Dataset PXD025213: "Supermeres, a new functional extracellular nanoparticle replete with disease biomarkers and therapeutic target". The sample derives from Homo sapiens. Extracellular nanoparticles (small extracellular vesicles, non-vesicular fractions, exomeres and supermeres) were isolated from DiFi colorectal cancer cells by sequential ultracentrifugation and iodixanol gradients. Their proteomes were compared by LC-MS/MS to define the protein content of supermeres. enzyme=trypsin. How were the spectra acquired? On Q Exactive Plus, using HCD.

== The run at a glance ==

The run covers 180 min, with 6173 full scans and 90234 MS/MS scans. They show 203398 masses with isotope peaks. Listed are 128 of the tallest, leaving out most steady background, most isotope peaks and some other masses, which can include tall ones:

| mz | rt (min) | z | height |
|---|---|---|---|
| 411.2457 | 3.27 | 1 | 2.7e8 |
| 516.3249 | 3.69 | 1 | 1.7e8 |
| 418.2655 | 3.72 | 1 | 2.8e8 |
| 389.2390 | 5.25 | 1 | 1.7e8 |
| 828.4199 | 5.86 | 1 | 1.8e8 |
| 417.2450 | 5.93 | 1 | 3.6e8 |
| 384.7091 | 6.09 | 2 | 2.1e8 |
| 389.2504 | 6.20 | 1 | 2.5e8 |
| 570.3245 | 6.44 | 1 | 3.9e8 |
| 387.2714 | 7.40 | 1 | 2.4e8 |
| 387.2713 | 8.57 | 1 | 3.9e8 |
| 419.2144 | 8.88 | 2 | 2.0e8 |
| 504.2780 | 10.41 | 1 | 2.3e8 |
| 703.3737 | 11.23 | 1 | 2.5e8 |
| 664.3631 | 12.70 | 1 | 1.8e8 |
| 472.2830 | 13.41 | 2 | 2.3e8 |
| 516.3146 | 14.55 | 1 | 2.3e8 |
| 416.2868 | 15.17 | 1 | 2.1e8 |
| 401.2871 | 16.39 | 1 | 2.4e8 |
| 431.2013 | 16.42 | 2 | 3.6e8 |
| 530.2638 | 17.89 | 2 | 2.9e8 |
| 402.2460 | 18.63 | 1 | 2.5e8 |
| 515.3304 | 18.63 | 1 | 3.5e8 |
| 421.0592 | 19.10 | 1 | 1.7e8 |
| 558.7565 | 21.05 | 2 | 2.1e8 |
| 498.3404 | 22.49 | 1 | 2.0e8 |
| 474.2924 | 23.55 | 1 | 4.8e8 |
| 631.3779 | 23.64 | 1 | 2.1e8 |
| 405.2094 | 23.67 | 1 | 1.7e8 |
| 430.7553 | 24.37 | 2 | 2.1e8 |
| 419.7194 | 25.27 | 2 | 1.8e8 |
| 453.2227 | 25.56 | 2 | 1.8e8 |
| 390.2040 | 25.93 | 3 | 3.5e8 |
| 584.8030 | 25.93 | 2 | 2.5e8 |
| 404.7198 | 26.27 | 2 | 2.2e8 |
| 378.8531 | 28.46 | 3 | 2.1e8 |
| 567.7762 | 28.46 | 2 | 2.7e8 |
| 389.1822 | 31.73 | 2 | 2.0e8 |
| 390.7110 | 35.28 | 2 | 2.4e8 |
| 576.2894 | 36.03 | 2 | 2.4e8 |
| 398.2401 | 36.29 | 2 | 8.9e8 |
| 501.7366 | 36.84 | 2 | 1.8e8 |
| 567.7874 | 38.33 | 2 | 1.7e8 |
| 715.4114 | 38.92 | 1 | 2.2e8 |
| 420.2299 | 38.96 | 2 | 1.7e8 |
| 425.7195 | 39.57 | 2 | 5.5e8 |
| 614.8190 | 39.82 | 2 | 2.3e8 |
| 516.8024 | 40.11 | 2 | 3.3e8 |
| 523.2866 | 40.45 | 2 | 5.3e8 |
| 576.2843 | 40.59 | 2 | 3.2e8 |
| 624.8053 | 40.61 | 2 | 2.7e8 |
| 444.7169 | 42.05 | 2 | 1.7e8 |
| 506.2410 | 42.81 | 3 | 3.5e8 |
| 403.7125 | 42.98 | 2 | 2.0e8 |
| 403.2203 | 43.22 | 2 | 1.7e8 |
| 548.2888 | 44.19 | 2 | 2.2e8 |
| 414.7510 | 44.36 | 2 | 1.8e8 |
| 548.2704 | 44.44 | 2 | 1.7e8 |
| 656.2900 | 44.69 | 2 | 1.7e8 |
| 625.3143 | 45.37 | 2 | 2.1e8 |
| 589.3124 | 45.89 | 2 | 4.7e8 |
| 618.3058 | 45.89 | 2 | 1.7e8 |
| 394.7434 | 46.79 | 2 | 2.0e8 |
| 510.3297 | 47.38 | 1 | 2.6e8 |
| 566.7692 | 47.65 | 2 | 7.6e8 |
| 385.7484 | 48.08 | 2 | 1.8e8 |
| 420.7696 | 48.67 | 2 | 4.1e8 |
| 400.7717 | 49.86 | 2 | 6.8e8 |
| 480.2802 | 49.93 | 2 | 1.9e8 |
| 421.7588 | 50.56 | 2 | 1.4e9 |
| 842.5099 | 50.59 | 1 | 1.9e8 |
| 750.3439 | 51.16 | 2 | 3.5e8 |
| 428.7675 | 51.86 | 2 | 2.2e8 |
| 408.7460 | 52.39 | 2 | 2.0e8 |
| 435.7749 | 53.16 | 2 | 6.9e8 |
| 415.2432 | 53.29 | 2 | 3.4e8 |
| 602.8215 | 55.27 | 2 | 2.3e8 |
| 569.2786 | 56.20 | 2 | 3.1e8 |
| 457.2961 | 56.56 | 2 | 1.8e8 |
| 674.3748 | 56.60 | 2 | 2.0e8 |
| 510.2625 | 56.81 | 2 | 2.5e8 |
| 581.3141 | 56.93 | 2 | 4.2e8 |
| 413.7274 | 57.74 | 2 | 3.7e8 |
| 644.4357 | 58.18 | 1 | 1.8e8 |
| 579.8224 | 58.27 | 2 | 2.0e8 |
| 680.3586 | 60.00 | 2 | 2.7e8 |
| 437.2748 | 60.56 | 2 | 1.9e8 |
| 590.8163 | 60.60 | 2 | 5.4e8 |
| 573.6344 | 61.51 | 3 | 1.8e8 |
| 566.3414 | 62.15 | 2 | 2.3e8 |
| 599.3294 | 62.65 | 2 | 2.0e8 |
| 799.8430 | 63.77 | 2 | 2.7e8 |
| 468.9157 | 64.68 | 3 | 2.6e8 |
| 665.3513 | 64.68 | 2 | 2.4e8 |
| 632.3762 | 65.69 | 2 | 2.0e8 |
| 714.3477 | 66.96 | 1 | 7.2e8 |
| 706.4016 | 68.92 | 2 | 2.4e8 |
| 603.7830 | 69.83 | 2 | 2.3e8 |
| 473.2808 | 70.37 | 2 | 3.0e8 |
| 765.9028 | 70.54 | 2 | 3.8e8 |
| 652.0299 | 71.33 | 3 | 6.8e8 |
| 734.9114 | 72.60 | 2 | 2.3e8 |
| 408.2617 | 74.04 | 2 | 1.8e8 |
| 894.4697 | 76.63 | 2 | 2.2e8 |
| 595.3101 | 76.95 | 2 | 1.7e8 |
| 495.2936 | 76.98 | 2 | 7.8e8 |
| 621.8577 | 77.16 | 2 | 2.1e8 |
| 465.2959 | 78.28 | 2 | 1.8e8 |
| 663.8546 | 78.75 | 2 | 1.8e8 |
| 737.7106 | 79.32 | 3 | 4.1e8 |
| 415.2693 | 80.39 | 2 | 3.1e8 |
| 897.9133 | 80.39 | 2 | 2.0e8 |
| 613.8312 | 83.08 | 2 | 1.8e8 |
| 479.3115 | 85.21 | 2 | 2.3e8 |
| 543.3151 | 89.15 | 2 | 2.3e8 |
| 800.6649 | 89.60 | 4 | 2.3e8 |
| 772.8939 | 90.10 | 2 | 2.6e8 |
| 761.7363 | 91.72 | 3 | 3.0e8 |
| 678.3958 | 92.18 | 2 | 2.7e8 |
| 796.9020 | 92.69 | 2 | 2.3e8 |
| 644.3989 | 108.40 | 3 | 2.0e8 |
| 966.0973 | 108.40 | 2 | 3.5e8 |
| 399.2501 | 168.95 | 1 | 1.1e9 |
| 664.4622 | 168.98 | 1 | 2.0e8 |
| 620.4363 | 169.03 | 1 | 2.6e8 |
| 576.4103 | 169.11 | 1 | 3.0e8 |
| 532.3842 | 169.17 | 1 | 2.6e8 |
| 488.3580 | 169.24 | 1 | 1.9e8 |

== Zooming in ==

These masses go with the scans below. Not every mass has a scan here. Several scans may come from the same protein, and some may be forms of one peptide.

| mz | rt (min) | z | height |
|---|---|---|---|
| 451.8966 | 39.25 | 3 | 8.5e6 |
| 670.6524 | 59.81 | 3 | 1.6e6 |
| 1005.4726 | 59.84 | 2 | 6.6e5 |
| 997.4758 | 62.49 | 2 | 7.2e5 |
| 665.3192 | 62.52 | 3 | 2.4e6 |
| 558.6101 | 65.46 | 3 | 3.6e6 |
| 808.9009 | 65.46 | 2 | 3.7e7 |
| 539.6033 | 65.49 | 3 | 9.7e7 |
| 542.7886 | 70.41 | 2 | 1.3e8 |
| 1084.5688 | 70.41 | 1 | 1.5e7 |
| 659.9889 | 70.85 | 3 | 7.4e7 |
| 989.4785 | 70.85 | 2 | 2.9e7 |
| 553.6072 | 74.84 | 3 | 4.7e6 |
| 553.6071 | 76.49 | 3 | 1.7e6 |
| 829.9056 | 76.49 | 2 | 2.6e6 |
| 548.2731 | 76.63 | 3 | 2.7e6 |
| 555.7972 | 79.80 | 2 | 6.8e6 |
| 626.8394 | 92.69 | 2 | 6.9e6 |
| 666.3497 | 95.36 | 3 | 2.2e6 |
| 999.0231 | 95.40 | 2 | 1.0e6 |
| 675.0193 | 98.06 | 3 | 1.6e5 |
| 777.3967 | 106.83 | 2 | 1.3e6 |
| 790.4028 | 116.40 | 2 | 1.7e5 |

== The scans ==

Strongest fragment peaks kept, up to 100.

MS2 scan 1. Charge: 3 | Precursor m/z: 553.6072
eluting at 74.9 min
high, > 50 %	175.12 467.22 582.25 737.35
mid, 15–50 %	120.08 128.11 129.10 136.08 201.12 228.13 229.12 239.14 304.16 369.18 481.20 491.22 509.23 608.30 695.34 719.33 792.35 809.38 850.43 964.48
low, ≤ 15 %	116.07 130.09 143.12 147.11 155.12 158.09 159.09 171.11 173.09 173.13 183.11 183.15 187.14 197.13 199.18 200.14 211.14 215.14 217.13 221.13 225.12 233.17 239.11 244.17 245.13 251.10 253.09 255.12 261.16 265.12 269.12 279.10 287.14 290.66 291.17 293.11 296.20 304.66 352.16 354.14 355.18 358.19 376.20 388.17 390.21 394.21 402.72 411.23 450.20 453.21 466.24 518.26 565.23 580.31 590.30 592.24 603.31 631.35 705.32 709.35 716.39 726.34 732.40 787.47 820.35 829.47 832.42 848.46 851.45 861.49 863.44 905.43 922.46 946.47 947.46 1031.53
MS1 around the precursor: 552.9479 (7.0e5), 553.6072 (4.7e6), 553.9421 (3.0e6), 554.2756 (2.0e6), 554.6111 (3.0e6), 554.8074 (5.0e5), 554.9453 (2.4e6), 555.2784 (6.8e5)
Rank 1: (ac)-LTHDVELNLDYER
Certainty: 80%
Not ruled out: none
From: Transferrin receptor protein 1 (TFRC, P02786), if the peptide is right
Fragment annotation: y1 at 175.12 | y2 at 304.16 | y3 at 467.22 | y4 at 582.25 | y5 at 695.34 | y6 at 809.38 | y7 at 922.46 | b3 at 394.21 | b4 at 509.23 | b4^2 at 255.12 | b5 at 608.30 | b5^2 at 304.66 | b6 at 737.35 | b6^2 at 369.18 | b7 at 850.43 | b8 at 964.48 | y1-NH3 at 158.09 | y2-NH3 at 287.14 | y3-NH3 at 450.20 | y4-NH3 at 565.23 | y6-NH3 at 792.35 | y7-NH3 at 905.43 | b2-H2O at 239.14 | b3-H2O at 376.20 | b4-H2O at 491.22 | b5-H2O at 590.30 | b6-H2O at 719.33 | b7-H2O at 832.42 | b8-H2O at 946.47 | a1 at 128.11 | a5 at 580.31 | a6 at 709.35 | int(LN-CO) at 200.14 | int(VE-CO) at 201.12 | int(LN) at 228.13 | int(VE) at 229.12 | int(TH) at 239.11 | int(DY-CO) at 251.10 | int(HD) at 253.09 | int(YE-CO) at 265.12 | int(DY) at 279.10 | int(YE) at 293.11 | int(HDV) at 352.16 | int(THD) at 354.14 | int(HDVE) at 481.20 | immonium Y at 136.08

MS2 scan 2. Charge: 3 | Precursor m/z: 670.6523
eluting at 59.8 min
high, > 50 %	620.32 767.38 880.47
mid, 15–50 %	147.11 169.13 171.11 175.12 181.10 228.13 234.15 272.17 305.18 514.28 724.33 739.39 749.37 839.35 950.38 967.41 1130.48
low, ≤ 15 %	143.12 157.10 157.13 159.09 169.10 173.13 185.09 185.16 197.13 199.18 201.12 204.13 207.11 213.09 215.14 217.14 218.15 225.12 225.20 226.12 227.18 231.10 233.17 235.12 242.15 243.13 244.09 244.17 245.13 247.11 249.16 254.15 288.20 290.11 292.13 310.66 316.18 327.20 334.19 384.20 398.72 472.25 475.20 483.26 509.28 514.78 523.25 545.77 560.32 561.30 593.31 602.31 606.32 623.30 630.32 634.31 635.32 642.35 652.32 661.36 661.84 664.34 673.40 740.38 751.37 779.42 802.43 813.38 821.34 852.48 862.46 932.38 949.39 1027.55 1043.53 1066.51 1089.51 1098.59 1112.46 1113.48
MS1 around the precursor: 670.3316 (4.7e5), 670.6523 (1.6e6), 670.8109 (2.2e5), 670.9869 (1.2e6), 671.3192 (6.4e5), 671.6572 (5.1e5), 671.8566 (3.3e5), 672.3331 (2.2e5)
Rank 1: HPVTGQFLYQDSNW(diox)ASK
Certainty: 90%
Not ruled out: none
From: Transferrin receptor protein 1 (TFRC, P02786)
Fragment annotation: y1 at 147.11 | y2 at 234.15 | y3 at 305.18 | y4 at 523.25 | y6 at 724.33 | y7 at 839.35 | y8 at 967.41 | y9 at 1130.48 | b2 at 235.12 | b3 at 334.19 | b6 at 620.32 | b6^2 at 310.66 | b7 at 767.38 | b7^2 at 384.20 | b8 at 880.47 | b9 at 1043.53 | y7-H2O at 821.34 | y8-NH3 at 950.38 | y8-H2O^2 at 475.20 | y9-H2O at 1112.46 | b3-H2O at 316.18 | b6-H2O at 602.31 | b7-H2O at 749.37 | b8-H2O at 862.46 | a7 at 739.39 | int(PV-CO) at 169.13 | int(VT-CO) at 173.13 | int(PV) at 197.13 | int(VT) at 201.12 | int(QD) at 244.09 | int(W(diox)A) at 290.11 | int(YQ) at 292.13 | int(PVTGQF) at 630.32 | immonium W at 159.09

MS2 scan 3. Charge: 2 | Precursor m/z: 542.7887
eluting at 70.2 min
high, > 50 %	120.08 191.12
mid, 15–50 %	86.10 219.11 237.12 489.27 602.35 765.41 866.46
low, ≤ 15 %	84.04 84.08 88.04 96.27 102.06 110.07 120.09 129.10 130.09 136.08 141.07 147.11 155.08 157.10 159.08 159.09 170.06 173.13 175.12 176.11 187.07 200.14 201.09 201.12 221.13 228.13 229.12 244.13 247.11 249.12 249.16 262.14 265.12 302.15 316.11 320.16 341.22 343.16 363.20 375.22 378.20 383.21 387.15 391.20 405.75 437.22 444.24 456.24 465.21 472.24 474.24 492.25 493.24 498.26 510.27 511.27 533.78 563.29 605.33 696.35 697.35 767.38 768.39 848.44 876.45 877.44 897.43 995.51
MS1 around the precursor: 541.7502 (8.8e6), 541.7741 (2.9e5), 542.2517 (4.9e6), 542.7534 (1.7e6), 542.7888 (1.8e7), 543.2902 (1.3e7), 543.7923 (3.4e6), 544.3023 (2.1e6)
Rank 1: AFTYINLDK
Certainty: 99%
Not ruled out: none
From: Transferrin receptor protein 1 (TFRC, P02786)
Fragment annotation: y1 at 147.11 | y2 at 262.14 | y3 at 375.22 | y4 at 489.27 | y5 at 602.35 | y6 at 765.41 | y6^2 at 383.21 | y7 at 866.46 | b2 at 219.11 | b3 at 320.16 | y1-H2O at 129.10 | y1-NH3 at 130.09 | y2-H2O at 244.13 | y4-NH3 at 472.24 | y7-H2O at 848.44 | y8-H2O at 995.51 | y8-H2O^2 at 498.26 | b3-H2O at 302.15 | b4-H2O at 465.21 | a2 at 191.12 | p-H2O^2 at 533.78 | int(IN-CO) at 200.14 | int(LD-CO) at 201.12 | int(FT-CO) at 221.13 | int(IN) at 228.13 | int(LD) at 229.12 | int(TY-CO) at 237.12 | int(TY-H2O) at 247.11 | int(FT) at 249.12 | int(TY) at 265.12 | int(INL) at 341.22 | int(NLD) at 343.16 | int(TYI) at 378.20 | int(YIN) at 391.20 | int(INLD) at 456.24 | int(TYIN) at 492.25 | immonium K-NH3 at 84.08 | immonium L/I at 86.10 | immonium D at 88.04 | immonium F at 120.08 | immonium Y at 136.08
Probably mixed in: DAEAWFTSR, charge 2, m/z 541.75; its peaks: y1 at 175.12 | b2 at 187.07 | b3 at 316.11 | y3 at 363.20 | b4 at 387.15 | y4 at 510.27 | y5 at 696.35 | y6 at 767.38

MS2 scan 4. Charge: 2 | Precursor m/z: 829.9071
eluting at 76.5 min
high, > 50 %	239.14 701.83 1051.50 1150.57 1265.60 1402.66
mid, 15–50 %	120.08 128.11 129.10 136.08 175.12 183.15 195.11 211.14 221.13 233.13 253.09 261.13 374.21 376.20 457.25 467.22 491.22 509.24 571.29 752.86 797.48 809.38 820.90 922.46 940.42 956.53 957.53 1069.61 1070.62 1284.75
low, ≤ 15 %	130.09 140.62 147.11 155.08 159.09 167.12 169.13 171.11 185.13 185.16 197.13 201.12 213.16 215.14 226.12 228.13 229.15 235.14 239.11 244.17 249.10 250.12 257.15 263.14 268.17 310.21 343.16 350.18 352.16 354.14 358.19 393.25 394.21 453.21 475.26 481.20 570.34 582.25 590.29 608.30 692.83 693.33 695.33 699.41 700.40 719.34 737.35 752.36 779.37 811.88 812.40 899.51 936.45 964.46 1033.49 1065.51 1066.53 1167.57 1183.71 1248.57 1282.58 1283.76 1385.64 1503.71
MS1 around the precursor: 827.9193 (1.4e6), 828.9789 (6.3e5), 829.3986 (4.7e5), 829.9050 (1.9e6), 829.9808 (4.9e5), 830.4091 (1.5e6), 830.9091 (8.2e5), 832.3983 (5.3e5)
Rank 1: (ac)-LTHDVELNLDYER
Certainty: 90%
Not ruled out: none
From: Transferrin receptor protein 1 (TFRC, P02786)
Fragment annotation: y1 at 175.12 | y3 at 467.22 | y4 at 582.25 | y5 at 695.33 | y6 at 809.38 | y7 at 922.46 | y8 at 1051.50 | y9 at 1150.57 | y10 at 1265.60 | y11 at 1402.66 | y11^2 at 701.83 | y12 at 1503.71 | y12^2 at 752.36 | b2 at 257.15 | b3 at 394.21 | b4 at 509.24 | b5 at 608.30 | b6 at 737.35 | y8-H2O at 1033.49 | y10-NH3 at 1248.57 | y11-NH3 at 1385.64 | y11-H2O^2 at 692.83 | y11-NH3^2 at 693.33 | b2-H2O at 239.14 | b3-H2O at 376.20 | b4-H2O at 491.22 | b5-H2O at 590.29 | b6-H2O at 719.34 | a1 at 128.11 | a2 at 229.15 | p-H2O^2 at 820.90 | int(LN) at 228.13 | int(TH) at 239.11 | int(HD) at 253.09 | int(NLD) at 343.16 | int(HDV) at 352.16 | int(THD) at 354.14 | int(THDV) at 453.21 | int(HDVE) at 481.20 | immonium Y at 136.08 | y12^2 iso1 at 752.86

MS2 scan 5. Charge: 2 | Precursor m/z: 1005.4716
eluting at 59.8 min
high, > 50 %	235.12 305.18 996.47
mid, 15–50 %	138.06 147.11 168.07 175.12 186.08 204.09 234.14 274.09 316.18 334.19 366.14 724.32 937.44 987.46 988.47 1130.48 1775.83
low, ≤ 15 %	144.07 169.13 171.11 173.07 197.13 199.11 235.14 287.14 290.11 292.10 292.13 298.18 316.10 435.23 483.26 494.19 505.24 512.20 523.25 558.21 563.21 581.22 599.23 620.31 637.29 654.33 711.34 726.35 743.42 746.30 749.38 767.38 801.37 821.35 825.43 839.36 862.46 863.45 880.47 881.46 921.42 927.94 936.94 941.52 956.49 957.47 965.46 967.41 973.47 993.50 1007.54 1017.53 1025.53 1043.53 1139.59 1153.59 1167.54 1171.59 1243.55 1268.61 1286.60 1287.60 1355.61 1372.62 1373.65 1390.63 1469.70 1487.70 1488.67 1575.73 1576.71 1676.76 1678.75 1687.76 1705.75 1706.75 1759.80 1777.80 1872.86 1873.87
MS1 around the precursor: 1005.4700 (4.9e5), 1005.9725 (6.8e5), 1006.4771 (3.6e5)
The same neutral mass as scan 2, in a different charge state and at about the same time. The peaks in common include that scan's y1, y2, y3, y4, y6, y7, y8 and y9.
Rank 1: HPVTGQFLYQDSNW(diox)ASK
Certainty: 90%
Not ruled out: none
From: Transferrin receptor protein 1 (TFRC, P02786)
Fragment annotation: y1 at 147.11 | y2 at 234.14 | y3 at 305.18 | y4 at 523.25 | y5 at 637.29 | y6 at 724.32 | y7 at 839.36 | y8 at 967.41 | y9 at 1130.48 | y10 at 1243.55 | y11 at 1390.63 | y13 at 1575.73 | y14 at 1676.76 | y15 at 1775.83 | y16 at 1872.86 | y16^2 at 936.94 | b2 at 235.12 | b3 at 334.19 | b4 at 435.23 | b6 at 620.31 | b7 at 767.38 | b8 at 880.47 | b9 at 1043.53 | b10 at 1171.59 | b11 at 1286.60 | b12 at 1373.65 | b13 at 1487.70 | b14 at 1705.75 | y4-H2O at 505.24 | y7-H2O at 821.35 | y11-H2O at 1372.62 | y16-H2O^2 at 927.94 | b3-H2O at 316.18 | b7-H2O at 749.38 | b8-H2O at 862.46 | b8-NH3 at 863.45 | b9-H2O at 1025.53 | b10-H2O at 1153.59 | b11-H2O at 1268.61 | b12-H2O at 1355.61 | b13-H2O at 1469.70 | b14-H2O at 1687.76 | b15-NH3 at 1759.80 | p-H2O^2 at 996.47 | int(PV-CO) at 169.13 | int(PV) at 197.13 | int(TGQ) at 287.14 | int(W(diox)A) at 290.11 | int(YQ) at 292.13 | int(PVT) at 298.18 | int(PVTGQ) at 483.26 | int(YQDS) at 494.19 | y16^2 iso1 at 937.44 | b11 iso1 at 1287.60 | y16 iso1 at 1873.87

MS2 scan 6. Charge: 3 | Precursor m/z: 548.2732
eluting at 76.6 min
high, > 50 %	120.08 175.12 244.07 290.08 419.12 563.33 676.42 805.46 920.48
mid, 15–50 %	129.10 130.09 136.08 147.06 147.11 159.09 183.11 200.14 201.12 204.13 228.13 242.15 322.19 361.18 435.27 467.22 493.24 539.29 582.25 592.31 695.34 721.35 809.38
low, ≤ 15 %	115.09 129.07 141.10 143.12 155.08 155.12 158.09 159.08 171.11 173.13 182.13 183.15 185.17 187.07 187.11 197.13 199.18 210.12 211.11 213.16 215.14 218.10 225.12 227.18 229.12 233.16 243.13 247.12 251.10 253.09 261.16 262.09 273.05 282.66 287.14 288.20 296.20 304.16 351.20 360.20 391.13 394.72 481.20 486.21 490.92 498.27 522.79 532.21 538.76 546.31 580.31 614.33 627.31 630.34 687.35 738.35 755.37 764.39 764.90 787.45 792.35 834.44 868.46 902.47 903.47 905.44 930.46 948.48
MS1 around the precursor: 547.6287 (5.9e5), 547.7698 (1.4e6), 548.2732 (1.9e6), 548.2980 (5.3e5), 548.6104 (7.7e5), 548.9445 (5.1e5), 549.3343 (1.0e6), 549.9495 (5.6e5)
Rank 1: (+26)-LTHDVELNLDYER
Certainty: 45%
Not ruled out: none
From: Transferrin receptor protein 1 (TFRC, P02786), if the peptide is right
Fragment annotation: y1 at 175.12 | y2 at 304.16 | y3 at 467.22 | y4 at 582.25 | y5 at 695.34 | y6 at 809.38 | b4 at 493.24 | b4^2 at 247.12 | b5 at 592.31 | b6 at 721.35 | b6^2 at 361.18 | b7 at 834.44 | b8 at 948.48 | y1-NH3 at 158.09 | y2-NH3 at 287.14 | y6-NH3 at 792.35 | y7-NH3 at 905.44 | b3-H2O at 360.20 | b8-H2O at 930.46 | a2 at 213.16 | a8 at 920.48 | int(HDVE) at 481.20 | immonium Y at 136.08

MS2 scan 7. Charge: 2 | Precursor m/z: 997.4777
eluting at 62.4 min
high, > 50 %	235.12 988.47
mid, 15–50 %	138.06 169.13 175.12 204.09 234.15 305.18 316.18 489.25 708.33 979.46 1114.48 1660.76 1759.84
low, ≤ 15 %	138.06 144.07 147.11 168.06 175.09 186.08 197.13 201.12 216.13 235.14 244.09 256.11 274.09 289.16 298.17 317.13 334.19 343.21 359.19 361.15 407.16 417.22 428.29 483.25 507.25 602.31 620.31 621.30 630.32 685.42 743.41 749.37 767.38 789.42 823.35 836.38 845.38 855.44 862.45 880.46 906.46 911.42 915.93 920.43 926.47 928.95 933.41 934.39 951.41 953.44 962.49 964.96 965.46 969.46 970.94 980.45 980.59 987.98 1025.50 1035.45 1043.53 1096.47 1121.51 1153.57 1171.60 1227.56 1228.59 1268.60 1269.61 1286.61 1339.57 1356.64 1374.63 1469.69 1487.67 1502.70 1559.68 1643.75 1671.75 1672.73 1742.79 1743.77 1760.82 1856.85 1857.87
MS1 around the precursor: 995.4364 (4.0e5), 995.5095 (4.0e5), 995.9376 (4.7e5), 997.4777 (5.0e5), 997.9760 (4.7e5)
Relative to scan 5, this peptide measures about 15.99 Da lighter. Recurring here: that scan's b7, b8, b9, b10, b11, y1, y2 and y3. Moved by the same mass: scan 5's y4 to 507.25, y5 to 621.30, y6 to 708.33, y8 to 951.41, y9 to 1114.48.
Rank 1: HPVTGQFLYQDSNW(ox)ASK
Certainty: 90%
Not ruled out: none
From: Transferrin receptor protein 1 (TFRC, P02786)
Fragment annotation: y1 at 147.11 | y2 at 234.15 | y3 at 305.18 | y4 at 507.25 | y5 at 621.30 | y6 at 708.33 | y7 at 823.35 | y8 at 951.41 | y9 at 1114.48 | y10 at 1227.56 | y11 at 1374.63 | y12 at 1502.70 | y14 at 1660.76 | y15 at 1759.84 | y16 at 1856.85 | y16^2 at 928.95 | b2 at 235.12 | b3 at 334.19 | b6 at 620.31 | b7 at 767.38 | b8 at 880.46 | b9 at 1043.53 | b10 at 1171.60 | b11 at 1286.61 | b13 at 1487.67 | b14^2 at 845.38 | b15 at 1760.82 | y2-H2O at 216.13 | y4-H2O at 489.25 | y8-H2O at 933.41 | y8-NH3 at 934.39 | y9-H2O at 1096.47 | y14-NH3 at 1643.75 | y16-NH3^2 at 920.43 | b3-H2O at 316.18 | b4-H2O at 417.22 | b6-H2O at 602.31 | b7-H2O at 749.37 | b8-H2O at 862.45 | b9-H2O at 1025.50 | b10-H2O at 1153.57 | b11-H2O at 1268.60 | b11-NH3 at 1269.61 | b12-NH3 at 1356.64 | b13-H2O at 1469.69 | b14-H2O at 1671.75 | b14-NH3 at 1672.73 | b14-H2O^2 at 836.38 | b15-H2O at 1742.79 | b15-NH3 at 1743.77 | p-H2O^2 at 988.47 | int(PV-CO) at 169.13 | int(PV) at 197.13 | int(VT) at 201.12 | int(QD) at 244.09 | int(PVT) at 298.17 | int(NW(ox)) at 317.13 | int(W(ox)AS) at 361.15 | int(YQD) at 407.16 | int(PVTGQ) at 483.25 | int(PVTGQF) at 630.32

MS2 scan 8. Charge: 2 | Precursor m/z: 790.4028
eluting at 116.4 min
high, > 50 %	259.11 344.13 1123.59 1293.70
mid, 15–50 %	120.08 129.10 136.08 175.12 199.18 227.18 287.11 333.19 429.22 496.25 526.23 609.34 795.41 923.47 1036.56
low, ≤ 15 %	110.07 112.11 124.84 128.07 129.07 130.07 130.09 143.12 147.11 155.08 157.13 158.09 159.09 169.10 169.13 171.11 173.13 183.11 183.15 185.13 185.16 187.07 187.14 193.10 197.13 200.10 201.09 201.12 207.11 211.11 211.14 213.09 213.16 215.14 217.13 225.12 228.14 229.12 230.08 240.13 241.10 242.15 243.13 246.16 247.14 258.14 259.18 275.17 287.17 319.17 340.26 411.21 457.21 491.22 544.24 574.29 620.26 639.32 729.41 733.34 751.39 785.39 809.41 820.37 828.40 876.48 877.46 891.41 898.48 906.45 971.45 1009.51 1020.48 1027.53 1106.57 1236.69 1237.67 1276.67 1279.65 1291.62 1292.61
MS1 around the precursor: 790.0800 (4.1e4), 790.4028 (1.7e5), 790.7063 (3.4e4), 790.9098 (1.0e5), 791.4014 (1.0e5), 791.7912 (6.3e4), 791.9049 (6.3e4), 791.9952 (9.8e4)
Rank 1: (+26)-EMGLSLQWLYSAR
Certainty: 90%
Not ruled out: none
From: Transferrin receptor protein 1 (TFRC, P02786)
Fragment annotation: y1 at 175.12 | y2 at 246.16 | y3 at 333.19 | y4 at 496.25 | y5 at 609.34 | y6 at 795.41 | y7 at 923.47 | y8 at 1036.56 | y9 at 1123.59 | y11 at 1293.70 | b2 at 287.11 | b3 at 344.13 | b4 at 457.21 | b5 at 544.24 | b7 at 785.39 | y1-NH3 at 158.09 | y7-NH3 at 906.45 | y9-NH3 at 1106.57 | y11-NH3 at 1276.67 | b5-H2O at 526.23 | b6-H2O at 639.32 | a1 at 128.07 | a2 at 259.11 | a4 at 429.22 | int(GL-CO) at 143.12 | int(GL) at 171.11 | int(LS-CO) at 173.13 | int(LS-H2O) at 183.11 | int(LS) at 201.12 | int(GLS-H2O) at 240.13 | int(LQ) at 242.15 | int(GLS) at 258.14 | immonium Y at 136.08 | immonium W at 159.09

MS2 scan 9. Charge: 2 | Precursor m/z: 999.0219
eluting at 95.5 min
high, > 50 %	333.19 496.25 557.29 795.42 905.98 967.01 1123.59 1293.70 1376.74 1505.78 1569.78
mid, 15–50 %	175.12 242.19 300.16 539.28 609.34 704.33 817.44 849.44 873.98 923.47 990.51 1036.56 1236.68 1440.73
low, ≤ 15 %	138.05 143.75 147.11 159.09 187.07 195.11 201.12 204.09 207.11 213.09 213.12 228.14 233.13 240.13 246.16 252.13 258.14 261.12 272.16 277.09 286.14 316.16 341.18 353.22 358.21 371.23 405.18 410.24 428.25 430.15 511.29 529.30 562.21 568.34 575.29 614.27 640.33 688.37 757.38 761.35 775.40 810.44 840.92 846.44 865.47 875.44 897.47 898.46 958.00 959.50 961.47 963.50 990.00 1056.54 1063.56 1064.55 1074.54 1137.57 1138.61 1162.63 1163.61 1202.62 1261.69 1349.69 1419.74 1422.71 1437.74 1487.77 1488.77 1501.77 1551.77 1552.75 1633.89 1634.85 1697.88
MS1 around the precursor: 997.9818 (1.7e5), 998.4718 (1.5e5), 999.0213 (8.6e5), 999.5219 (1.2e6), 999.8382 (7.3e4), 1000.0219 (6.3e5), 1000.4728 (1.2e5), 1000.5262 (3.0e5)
Relative to scan 8, this peptide measures about 417.24 Da heavier. The peaks in common include scan 8's y3, y4, y5, y6, y7, y8, y9 and y11. Shifted by that mass: that scan's b2 to 704.33 (b6 here), b3 to 761.35 (b7 here), b5 to 961.47 (b9 here).
Rank 1: ADIKEM(ox)GLSLQWLYSAR
Certainty: 99%
Not ruled out: none
From: Transferrin receptor protein 1 (TFRC, P02786)
Fragment annotation: y1 at 175.12 | y2 at 246.16 | y3 at 333.19 | y4 at 496.25 | y5 at 609.34 | y6 at 795.42 | y7 at 923.47 | y8 at 1036.56 | y9 at 1123.59 | y10 at 1236.68 | y11 at 1293.70 | y12 at 1440.73 | y13 at 1569.78 | y14 at 1697.88 | y14^2 at 849.44 | y15^2 at 905.98 | y16^2 at 963.50 | b2 at 187.07 | b3 at 300.16 | b4 at 428.25 | b5 at 557.29 | b6 at 704.33 | b7 at 761.35 | b9 at 961.47 | b10 at 1074.54 | b13 at 1501.77 | y3-NH3 at 316.16 | y12-CH4SO at 1376.74 | y13-CH4SO at 1505.78 | y13-H2O at 1551.77 | y13-NH3 at 1552.75 | y14-CH4SO^2 at 817.44 | y14-NH3^2 at 840.92 | y15-CH4SO^2 at 873.98 | y15-NH3^2 at 897.47 | b4-H2O at 410.24 | b5-H2O at 539.28 | b6-CH4SO at 640.33 | b8-CH4SO at 810.44 | b10-H2O at 1056.54 | b11-CH4SO at 1138.61 | a3 at 272.16 | a5 at 529.30 | p-CH4SO^2 at 967.01 | p-H2O^2 at 990.00 | int(LS) at 201.12 | int(KE-H2O) at 240.13 | int(IK) at 242.19 | int(KE) at 258.14 | int(EM(ox)) at 277.09 | int(IKE-H2O) at 353.22 | int(IKE) at 371.23 | int(KEM(ox)) at 405.18 | immonium W at 159.09 | p-H2O^2 iso1 at 990.51

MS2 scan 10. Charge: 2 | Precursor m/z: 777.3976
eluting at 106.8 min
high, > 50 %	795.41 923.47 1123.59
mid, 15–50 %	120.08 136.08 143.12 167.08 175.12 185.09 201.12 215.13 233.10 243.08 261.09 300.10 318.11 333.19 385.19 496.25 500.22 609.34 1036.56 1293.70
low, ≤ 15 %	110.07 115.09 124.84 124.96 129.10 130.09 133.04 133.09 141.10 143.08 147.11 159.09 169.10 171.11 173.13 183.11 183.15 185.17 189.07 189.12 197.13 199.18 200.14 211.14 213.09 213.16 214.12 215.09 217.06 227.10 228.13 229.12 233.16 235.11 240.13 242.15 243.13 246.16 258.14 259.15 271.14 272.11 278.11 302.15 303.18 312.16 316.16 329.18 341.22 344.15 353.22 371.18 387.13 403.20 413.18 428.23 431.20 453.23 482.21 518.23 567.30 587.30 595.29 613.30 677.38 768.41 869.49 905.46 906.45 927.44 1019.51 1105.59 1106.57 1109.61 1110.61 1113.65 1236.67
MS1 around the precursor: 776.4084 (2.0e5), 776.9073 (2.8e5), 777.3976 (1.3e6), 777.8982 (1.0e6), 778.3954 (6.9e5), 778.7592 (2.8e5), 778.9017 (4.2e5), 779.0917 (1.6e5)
Relative to scan 8, this peptide measures about 26.01 Da lighter. Shared peaks include scan 8's y3, y4, y5, y6, y7, y8, y9 and y11. Shifted by that mass: that scan's b2 to 261.09, b3 to 318.11, b4 to 431.20, b5 to 518.23.
Rank 1: EMGLSLQWLYSAR
Certainty: 99%
Not ruled out: none
From: Transferrin receptor protein 1 (TFRC, P02786)
Fragment annotation: y1 at 175.12 | y2 at 246.16 | y3 at 333.19 | y4 at 496.25 | y5 at 609.34 | y6 at 795.41 | y7 at 923.47 | y8 at 1036.56 | y9 at 1123.59 | y10 at 1236.67 | y11 at 1293.70 | b2 at 261.09 | b3 at 318.11 | b4 at 431.20 | b5 at 518.23 | y3-NH3 at 316.16 | y7-H2O at 905.46 | y7-NH3 at 906.45 | y7-H2O^2 at 453.23 | y9-NH3 at 1106.57 | b2-H2O at 243.08 | b3-H2O at 300.10 | b4-H2O at 413.18 | b5-H2O at 500.22 | b6-H2O at 613.30 | b8-H2O at 927.44 | a2 at 233.10 | a4 at 403.20 | int(GL-CO) at 143.12 | int(GL) at 171.11 | int(LS-CO) at 173.13 | int(LS-H2O) at 183.11 | int(MG) at 189.07 | int(LS) at 201.12 | int(GLS-H2O) at 240.13 | int(LQ) at 242.15 | int(GLS) at 258.14 | int(MGL) at 302.15 | int(SLQ) at 329.18 | int(LQW) at 428.23 | immonium Y at 136.08 | immonium W at 159.09

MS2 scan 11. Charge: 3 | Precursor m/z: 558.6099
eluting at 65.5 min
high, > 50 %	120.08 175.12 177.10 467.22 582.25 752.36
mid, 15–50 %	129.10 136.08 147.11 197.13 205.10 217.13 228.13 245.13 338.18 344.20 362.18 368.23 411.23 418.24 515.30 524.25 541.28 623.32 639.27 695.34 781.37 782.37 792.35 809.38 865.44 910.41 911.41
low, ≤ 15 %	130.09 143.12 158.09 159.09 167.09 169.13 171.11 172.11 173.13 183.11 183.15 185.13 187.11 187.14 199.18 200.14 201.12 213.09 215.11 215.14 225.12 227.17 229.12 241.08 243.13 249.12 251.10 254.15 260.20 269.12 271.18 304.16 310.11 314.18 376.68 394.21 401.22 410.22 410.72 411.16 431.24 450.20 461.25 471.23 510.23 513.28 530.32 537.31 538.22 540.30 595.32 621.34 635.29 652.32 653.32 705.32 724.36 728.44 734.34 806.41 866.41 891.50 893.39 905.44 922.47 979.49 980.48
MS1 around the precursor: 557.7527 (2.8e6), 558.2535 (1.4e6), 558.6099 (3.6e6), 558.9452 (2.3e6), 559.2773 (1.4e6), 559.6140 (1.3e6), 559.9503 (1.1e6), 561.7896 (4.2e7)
Relative to scan 4, this peptide measures about 15.01 Da heavier. The peaks in common include that scan's y1, y3, y4, y5, y6 and y7. Shifted by that mass: that scan's b4 to 524.25, b5 to 623.32, b6 to 752.36.
Rank 1: LTH(cam)DVELNLDYER
Certainty: 55%
Not ruled out: (cam)-LTHDVELNLDYER (15%)
From: Transferrin receptor protein 1 (TFRC, P02786), if the peptide is right
Fragment annotation (first sequence): y1 at 175.12 | y2 at 304.16 | y3 at 467.22 | y4 at 582.25 | y5 at 695.34 | y6 at 809.38 | y7 at 922.47 | b2 at 215.14 | b4 at 524.25 | b5 at 623.32 | b6 at 752.36 | b6^2 at 376.68 | b7 at 865.44 | b8 at 979.49 | y1-NH3 at 158.09 | y3-NH3 at 450.20 | y6-NH3 at 792.35 | y7-NH3 at 905.44 | b2-H2O at 197.13 | b6-H2O at 734.34 | a2 at 187.14 | a5 at 595.32 | a6 at 724.36 | int(TH(cam)D) at 411.16 | int(TH(cam)DV) at 510.23 | immonium Y at 136.08

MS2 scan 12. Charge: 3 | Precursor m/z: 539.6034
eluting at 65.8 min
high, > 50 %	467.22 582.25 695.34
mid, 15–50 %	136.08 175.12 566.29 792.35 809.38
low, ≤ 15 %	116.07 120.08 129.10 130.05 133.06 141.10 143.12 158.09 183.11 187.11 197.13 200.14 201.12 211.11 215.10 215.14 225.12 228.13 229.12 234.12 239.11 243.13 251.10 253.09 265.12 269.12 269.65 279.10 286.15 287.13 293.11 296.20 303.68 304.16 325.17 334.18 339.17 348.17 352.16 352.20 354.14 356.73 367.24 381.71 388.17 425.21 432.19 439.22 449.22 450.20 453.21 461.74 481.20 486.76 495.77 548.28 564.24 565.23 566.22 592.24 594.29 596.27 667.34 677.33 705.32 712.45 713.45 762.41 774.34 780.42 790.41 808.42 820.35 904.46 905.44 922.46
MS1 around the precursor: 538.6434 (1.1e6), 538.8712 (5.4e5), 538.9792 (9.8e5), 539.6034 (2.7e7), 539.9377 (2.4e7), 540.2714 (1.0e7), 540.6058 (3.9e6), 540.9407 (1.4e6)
Against scan 4, this peptide measures about 42.01 Da lighter. Shared peaks include scan 4's y1, y4 and y6. Shifted by that mass: that scan's b2 to 215.14, b3 to 352.20, b4 to 467.22, b5 to 566.29, b6 to 695.34.
Rank 1: LTHDVELNLDYER
Certainty: 99%
Not ruled out: none
From: Transferrin receptor protein 1 (TFRC, P02786)
Fragment annotation: y1 at 175.12 | y2 at 304.16 | y4 at 582.25 | y6 at 809.38 | b2 at 215.14 | b3 at 352.20 | b4 at 467.22 | b4^2 at 234.12 | b5 at 566.29 | b6 at 695.34 | b6^2 at 348.17 | b7 at 808.42 | b8 at 922.46 | b8^2 at 461.74 | y1-NH3 at 158.09 | y2-H2O at 286.15 | y2-NH3 at 287.13 | y3-NH3 at 450.20 | y4-H2O at 564.24 | y4-NH3 at 565.23 | y6-NH3 at 792.35 | b2-H2O at 197.13 | b4-H2O at 449.22 | b5-H2O at 548.28 | b6-H2O at 677.33 | b6-H2O^2 at 339.17 | b7-H2O at 790.41 | b8-H2O at 904.46 | b8-NH3 at 905.44 | a6 at 667.34 | a7 at 780.42 | int(DV-CO) at 187.11 | int(LN-CO) at 200.14 | int(VE-CO) at 201.12 | int(VE-H2O) at 211.11 | int(DV) at 215.10 | int(EL-H2O) at 225.12 | int(LN) at 228.13 | int(VE) at 229.12 | int(TH) at 239.11 | int(EL) at 243.13 | int(DY-CO) at 251.10 | int(HD) at 253.09 | int(YE-CO) at 265.12 | int(DY) at 279.10 | int(YE) at 293.11 | int(HDV) at 352.16 | int(THD) at 354.14 | int(THDV) at 453.21 | int(HDVE) at 481.20 | immonium Y at 136.08

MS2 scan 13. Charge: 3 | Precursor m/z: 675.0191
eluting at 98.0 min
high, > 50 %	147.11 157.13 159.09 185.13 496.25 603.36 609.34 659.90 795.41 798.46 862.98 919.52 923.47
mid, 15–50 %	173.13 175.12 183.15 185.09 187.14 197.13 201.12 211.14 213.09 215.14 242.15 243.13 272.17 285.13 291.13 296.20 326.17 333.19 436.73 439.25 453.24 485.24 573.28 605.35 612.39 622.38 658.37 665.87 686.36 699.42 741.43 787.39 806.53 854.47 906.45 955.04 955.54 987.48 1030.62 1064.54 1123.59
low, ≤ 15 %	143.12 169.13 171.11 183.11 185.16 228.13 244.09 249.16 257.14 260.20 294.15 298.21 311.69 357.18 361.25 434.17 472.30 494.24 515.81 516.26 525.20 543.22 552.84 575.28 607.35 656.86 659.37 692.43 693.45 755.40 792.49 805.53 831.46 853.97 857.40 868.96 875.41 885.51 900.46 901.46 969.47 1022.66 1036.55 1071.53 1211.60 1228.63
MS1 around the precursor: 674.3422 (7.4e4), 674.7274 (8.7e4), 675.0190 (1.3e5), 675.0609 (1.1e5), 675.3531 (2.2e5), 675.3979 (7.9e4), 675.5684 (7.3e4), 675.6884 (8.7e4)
Compared with scan 9, this peptide measures about 26.01 Da heavier. Shared peaks include that scan's y1, y3, y4, y5, y6, y7, y8 and y9. Shifted by that mass: scan 9's b3 to 326.17, b9 to 987.48.
Rank 1: (+26)-ADIKEM(ox)GLSLQWLYSAR
Certainty: 85%
Not ruled out: none
From: Transferrin receptor protein 1 (TFRC, P02786)
Fragment annotation: y1 at 175.12 | y3 at 333.19 | y4 at 496.25 | y5 at 609.34 | y6 at 795.41 | y7 at 923.47 | y8 at 1036.55 | y9 at 1123.59 | b2 at 213.09 | b3 at 326.17 | b8 at 900.46 | b9 at 987.48 | b9^2 at 494.24 | b11 at 1228.63 | y7-NH3 at 906.45 | y7-H2O^2 at 453.24 | b9-H2O at 969.47 | b9-H2O^2 at 485.24 | b11-NH3 at 1211.60 | a2 at 185.09 | immonium W at 159.09 | b8 iso1 at 901.46

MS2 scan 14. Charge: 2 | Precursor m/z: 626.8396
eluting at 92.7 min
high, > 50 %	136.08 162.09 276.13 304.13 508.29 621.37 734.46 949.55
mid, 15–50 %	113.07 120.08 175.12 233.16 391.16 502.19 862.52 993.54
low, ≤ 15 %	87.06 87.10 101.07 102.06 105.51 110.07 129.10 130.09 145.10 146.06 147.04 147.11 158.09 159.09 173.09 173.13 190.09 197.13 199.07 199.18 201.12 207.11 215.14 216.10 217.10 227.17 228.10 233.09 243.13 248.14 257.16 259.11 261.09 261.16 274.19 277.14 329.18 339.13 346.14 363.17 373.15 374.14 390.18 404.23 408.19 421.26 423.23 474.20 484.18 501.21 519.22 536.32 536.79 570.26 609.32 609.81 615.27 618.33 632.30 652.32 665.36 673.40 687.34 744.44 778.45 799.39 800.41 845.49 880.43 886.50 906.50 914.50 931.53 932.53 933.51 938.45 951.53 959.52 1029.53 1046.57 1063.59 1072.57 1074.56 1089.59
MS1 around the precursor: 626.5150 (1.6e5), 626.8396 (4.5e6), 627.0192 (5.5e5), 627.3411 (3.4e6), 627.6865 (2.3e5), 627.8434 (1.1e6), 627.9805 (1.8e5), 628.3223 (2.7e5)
Rank 1: (+26)-YNSQLLSFVR
Certainty: 85%
Not ruled out: none
From: Transferrin receptor protein 1 (TFRC, P02786)
Fragment annotation: y1 at 175.12 | y2 at 274.19 | y3 at 421.26 | y4 at 508.29 | y5 at 621.37 | y6 at 734.46 | y7 at 862.52 | y8 at 949.55 | y9 at 1063.59 | b1 at 190.09 | b2 at 304.13 | b3 at 391.16 | b4 at 519.22 | b5 at 632.30 | y1-NH3 at 158.09 | y2-NH3 at 257.16 | y3-NH3 at 404.23 | y7-NH3 at 845.49 | y8-NH3 at 932.53 | y9-NH3 at 1046.57 | b3-H2O at 373.15 | b3-NH3 at 374.14 | b4-H2O at 501.21 | b4-NH3 at 502.19 | b5-NH3 at 615.27 | a1 at 162.09 | a2 at 276.13 | a3 at 363.17 | int(LS-CO) at 173.13 | int(LL-CO) at 199.18 | int(LS) at 201.12 | int(SQ) at 216.10 | int(LL) at 227.17 | int(SQL) at 329.18 | immonium N at 87.06 | immonium Q at 101.07 | immonium F at 120.08 | immonium Y at 136.08

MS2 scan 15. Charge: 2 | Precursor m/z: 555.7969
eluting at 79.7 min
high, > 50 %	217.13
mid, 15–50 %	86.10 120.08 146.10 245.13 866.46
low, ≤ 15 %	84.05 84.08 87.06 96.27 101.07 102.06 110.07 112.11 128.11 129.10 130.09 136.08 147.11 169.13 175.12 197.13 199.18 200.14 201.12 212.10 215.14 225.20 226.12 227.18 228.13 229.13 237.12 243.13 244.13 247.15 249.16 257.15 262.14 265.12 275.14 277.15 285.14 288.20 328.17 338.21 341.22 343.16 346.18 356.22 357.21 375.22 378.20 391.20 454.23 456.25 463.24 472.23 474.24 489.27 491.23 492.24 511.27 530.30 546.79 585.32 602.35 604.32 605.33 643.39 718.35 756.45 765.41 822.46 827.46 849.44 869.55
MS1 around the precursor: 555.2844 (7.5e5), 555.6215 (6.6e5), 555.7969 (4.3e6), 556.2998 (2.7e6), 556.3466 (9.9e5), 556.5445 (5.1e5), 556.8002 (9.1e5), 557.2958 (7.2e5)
Relative to scan 3, this peptide measures about 26.02 Da heavier. The peaks in common include that scan's y1, y2, y3, y4, y5, y6 and y7. Shifted by that mass: scan 3's b2 to 245.13, b3 to 346.18.
Rank 1: (+26)-AFTYINLDK
Certainty: 85%
Not ruled out: none
From: Transferrin receptor protein 1 (TFRC, P02786)
Fragment annotation: y1 at 147.11 | y2 at 262.14 | y3 at 375.22 | y4 at 489.27 | y5 at 602.35 | y6 at 765.41 | y7 at 866.46 | b2 at 245.13 | b3 at 346.18 | y1-H2O at 129.10 | y1-NH3 at 130.09 | y2-H2O at 244.13 | y3-H2O at 357.21 | y5-NH3 at 585.32 | b3-H2O at 328.17 | b4-H2O at 491.23 | b5-H2O at 604.32 | b6-H2O at 718.35 | a2 at 217.13 | p-H2O^2 at 546.79 | int(IN-CO) at 200.14 | int(IN) at 228.13 | int(TY-CO) at 237.12 | int(YI-CO) at 249.16 | int(TY) at 265.12 | int(YI) at 277.15 | int(INL) at 341.22 | int(NLD) at 343.16 | int(TYI) at 378.20 | int(YIN) at 391.20 | int(INLD) at 456.25 | int(TYIN) at 492.24 | immonium K-NH3 at 84.08 | immonium L/I at 86.10 | immonium N at 87.06 | immonium F at 120.08 | immonium Y at 136.08

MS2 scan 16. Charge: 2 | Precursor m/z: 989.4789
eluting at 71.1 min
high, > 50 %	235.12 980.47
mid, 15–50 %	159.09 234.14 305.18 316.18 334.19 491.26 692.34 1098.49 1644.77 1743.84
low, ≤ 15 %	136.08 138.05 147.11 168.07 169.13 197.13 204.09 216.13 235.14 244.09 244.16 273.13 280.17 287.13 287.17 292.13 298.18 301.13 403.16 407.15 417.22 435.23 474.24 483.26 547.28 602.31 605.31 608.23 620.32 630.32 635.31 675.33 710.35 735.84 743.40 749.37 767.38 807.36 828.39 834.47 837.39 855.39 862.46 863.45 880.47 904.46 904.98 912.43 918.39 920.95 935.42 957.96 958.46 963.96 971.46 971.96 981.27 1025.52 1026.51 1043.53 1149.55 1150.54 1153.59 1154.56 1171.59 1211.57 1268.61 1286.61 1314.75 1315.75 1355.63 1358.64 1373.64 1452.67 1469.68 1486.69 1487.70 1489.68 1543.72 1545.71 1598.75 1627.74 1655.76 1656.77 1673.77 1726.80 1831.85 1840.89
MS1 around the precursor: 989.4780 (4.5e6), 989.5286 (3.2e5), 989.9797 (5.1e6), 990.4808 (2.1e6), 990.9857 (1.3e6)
Relative to scan 7, this peptide measures about 16.00 Da lighter. Recurring here: scan 7's b8, b9, b10, b11, b13, y1, y2 and y3. Shifted by that mass, divided by the ion's charge: that scan's b14^2 to 837.39, y4 to 491.26, y5 to 605.31, y6 to 692.34, y7 to 807.36.
Rank 1: HPVTGQFLYQDSNWASK
Certainty: 99%
Not ruled out: none
From: Transferrin receptor protein 1 (TFRC, P02786)
Fragment annotation: y1 at 147.11 | y2 at 234.14 | y3 at 305.18 | y4 at 491.26 | y5 at 605.31 | y6 at 692.34 | y7 at 807.36 | y8 at 935.42 | y9 at 1098.49 | y10 at 1211.57 | y11 at 1358.64 | y12 at 1486.69 | y13 at 1543.72 | y14 at 1644.77 | y15 at 1743.84 | y16 at 1840.89 | y16^2 at 920.95 | b2 at 235.12 | b3 at 334.19 | b4 at 435.23 | b6 at 620.32 | b7 at 767.38 | b8 at 880.47 | b9 at 1043.53 | b10 at 1171.59 | b11 at 1286.61 | b12 at 1373.64 | b13 at 1487.70 | b14 at 1673.77 | b14^2 at 837.39 | b16 at 1831.85 | y2-H2O at 216.13 | y3-H2O at 287.17 | y8-NH3 at 918.39 | y14-NH3 at 1627.74 | y16-NH3^2 at 912.43 | b3-H2O at 316.18 | b4-H2O at 417.22 | b5-H2O at 474.24 | b6-H2O at 602.31 | b7-H2O at 749.37 | b8-H2O at 862.46 | b9-H2O at 1025.52 | b9-NH3 at 1026.51 | b10-H2O at 1153.59 | b10-NH3 at 1154.56 | b11-H2O at 1268.61 | b11-NH3^2 at 635.31 | b12-H2O at 1355.63 | b13-H2O at 1469.68 | b13-NH3^2 at 735.84 | b14-H2O at 1655.76 | b14-H2O^2 at 828.39 | b15-H2O at 1726.80 | p-H2O^2 at 980.47 | int(PV-CO) at 169.13 | int(PV) at 197.13 | int(QD) at 244.09 | int(NW-CO) at 273.13 | int(PVT-H2O) at 280.17 | int(TGQ) at 287.13 | int(YQ) at 292.13 | int(PVT) at 298.18 | int(NW) at 301.13 | int(YQD) at 407.15 | int(PVTGQ) at 483.26 | int(PVTGQF) at 630.32 | immonium Y at 136.08 | immonium W at 159.09 | b14-H2O iso1 at 1656.77

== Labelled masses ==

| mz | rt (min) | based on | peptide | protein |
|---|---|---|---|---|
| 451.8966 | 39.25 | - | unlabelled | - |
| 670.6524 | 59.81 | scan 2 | HPVTGQFLYQDSNW(diox)ASK | TFRC |
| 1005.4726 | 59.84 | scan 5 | HPVTGQFLYQDSNW(diox)ASK | TFRC |
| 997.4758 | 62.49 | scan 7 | HPVTGQFLYQDSNW(ox)ASK | TFRC |
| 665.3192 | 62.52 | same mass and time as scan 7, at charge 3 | HPVTGQFLYQDSNW(ox)ASK | TFRC |
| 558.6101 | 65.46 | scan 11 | LTH(cam)DVELNLDYER (uncertain) | TFRC, if the peptide is right |
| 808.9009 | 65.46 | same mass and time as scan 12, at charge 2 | LTHDVELNLDYER | TFRC |
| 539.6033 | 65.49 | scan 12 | LTHDVELNLDYER | TFRC |
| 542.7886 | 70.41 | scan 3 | AFTYINLDK | TFRC |
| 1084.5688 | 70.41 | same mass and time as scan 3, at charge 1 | AFTYINLDK | TFRC |
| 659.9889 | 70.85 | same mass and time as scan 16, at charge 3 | HPVTGQFLYQDSNWASK | TFRC |
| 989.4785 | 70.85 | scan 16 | HPVTGQFLYQDSNWASK | TFRC |
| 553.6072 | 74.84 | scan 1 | (ac)-LTHDVELNLDYER (uncertain) | TFRC, if the peptide is right |
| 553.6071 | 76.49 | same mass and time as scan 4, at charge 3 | (ac)-LTHDVELNLDYER | TFRC |
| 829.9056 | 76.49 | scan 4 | (ac)-LTHDVELNLDYER | TFRC |
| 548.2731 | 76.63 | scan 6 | (+26)-LTHDVELNLDYER (only a guess) | TFRC, if the peptide is right |
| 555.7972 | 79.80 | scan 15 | (+26)-AFTYINLDK | TFRC |
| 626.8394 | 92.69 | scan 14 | (+26)-YNSQLLSFVR | TFRC |
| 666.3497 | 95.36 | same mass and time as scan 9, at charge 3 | ADIKEM(ox)GLSLQWLYSAR | TFRC |
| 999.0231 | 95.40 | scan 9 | ADIKEM(ox)GLSLQWLYSAR | TFRC |
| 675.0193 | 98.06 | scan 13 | (+26)-ADIKEM(ox)GLSLQWLYSAR | TFRC |
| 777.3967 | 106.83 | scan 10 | EMGLSLQWLYSAR | TFRC |
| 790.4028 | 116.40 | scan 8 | (+26)-EMGLSLQWLYSAR | TFRC |

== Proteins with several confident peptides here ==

- Scans 2, 3, 4, 5, 7, 8, 9, 10, 12, 13, 14, 15 and 16: 6 peptides of Transferrin receptor protein 1 (TFRC, P02786). These scans cover residues 478-486, 515-531, 601-623 and 630-646 of its 760 residues. Scans 1, 6 and 11 may belong here too.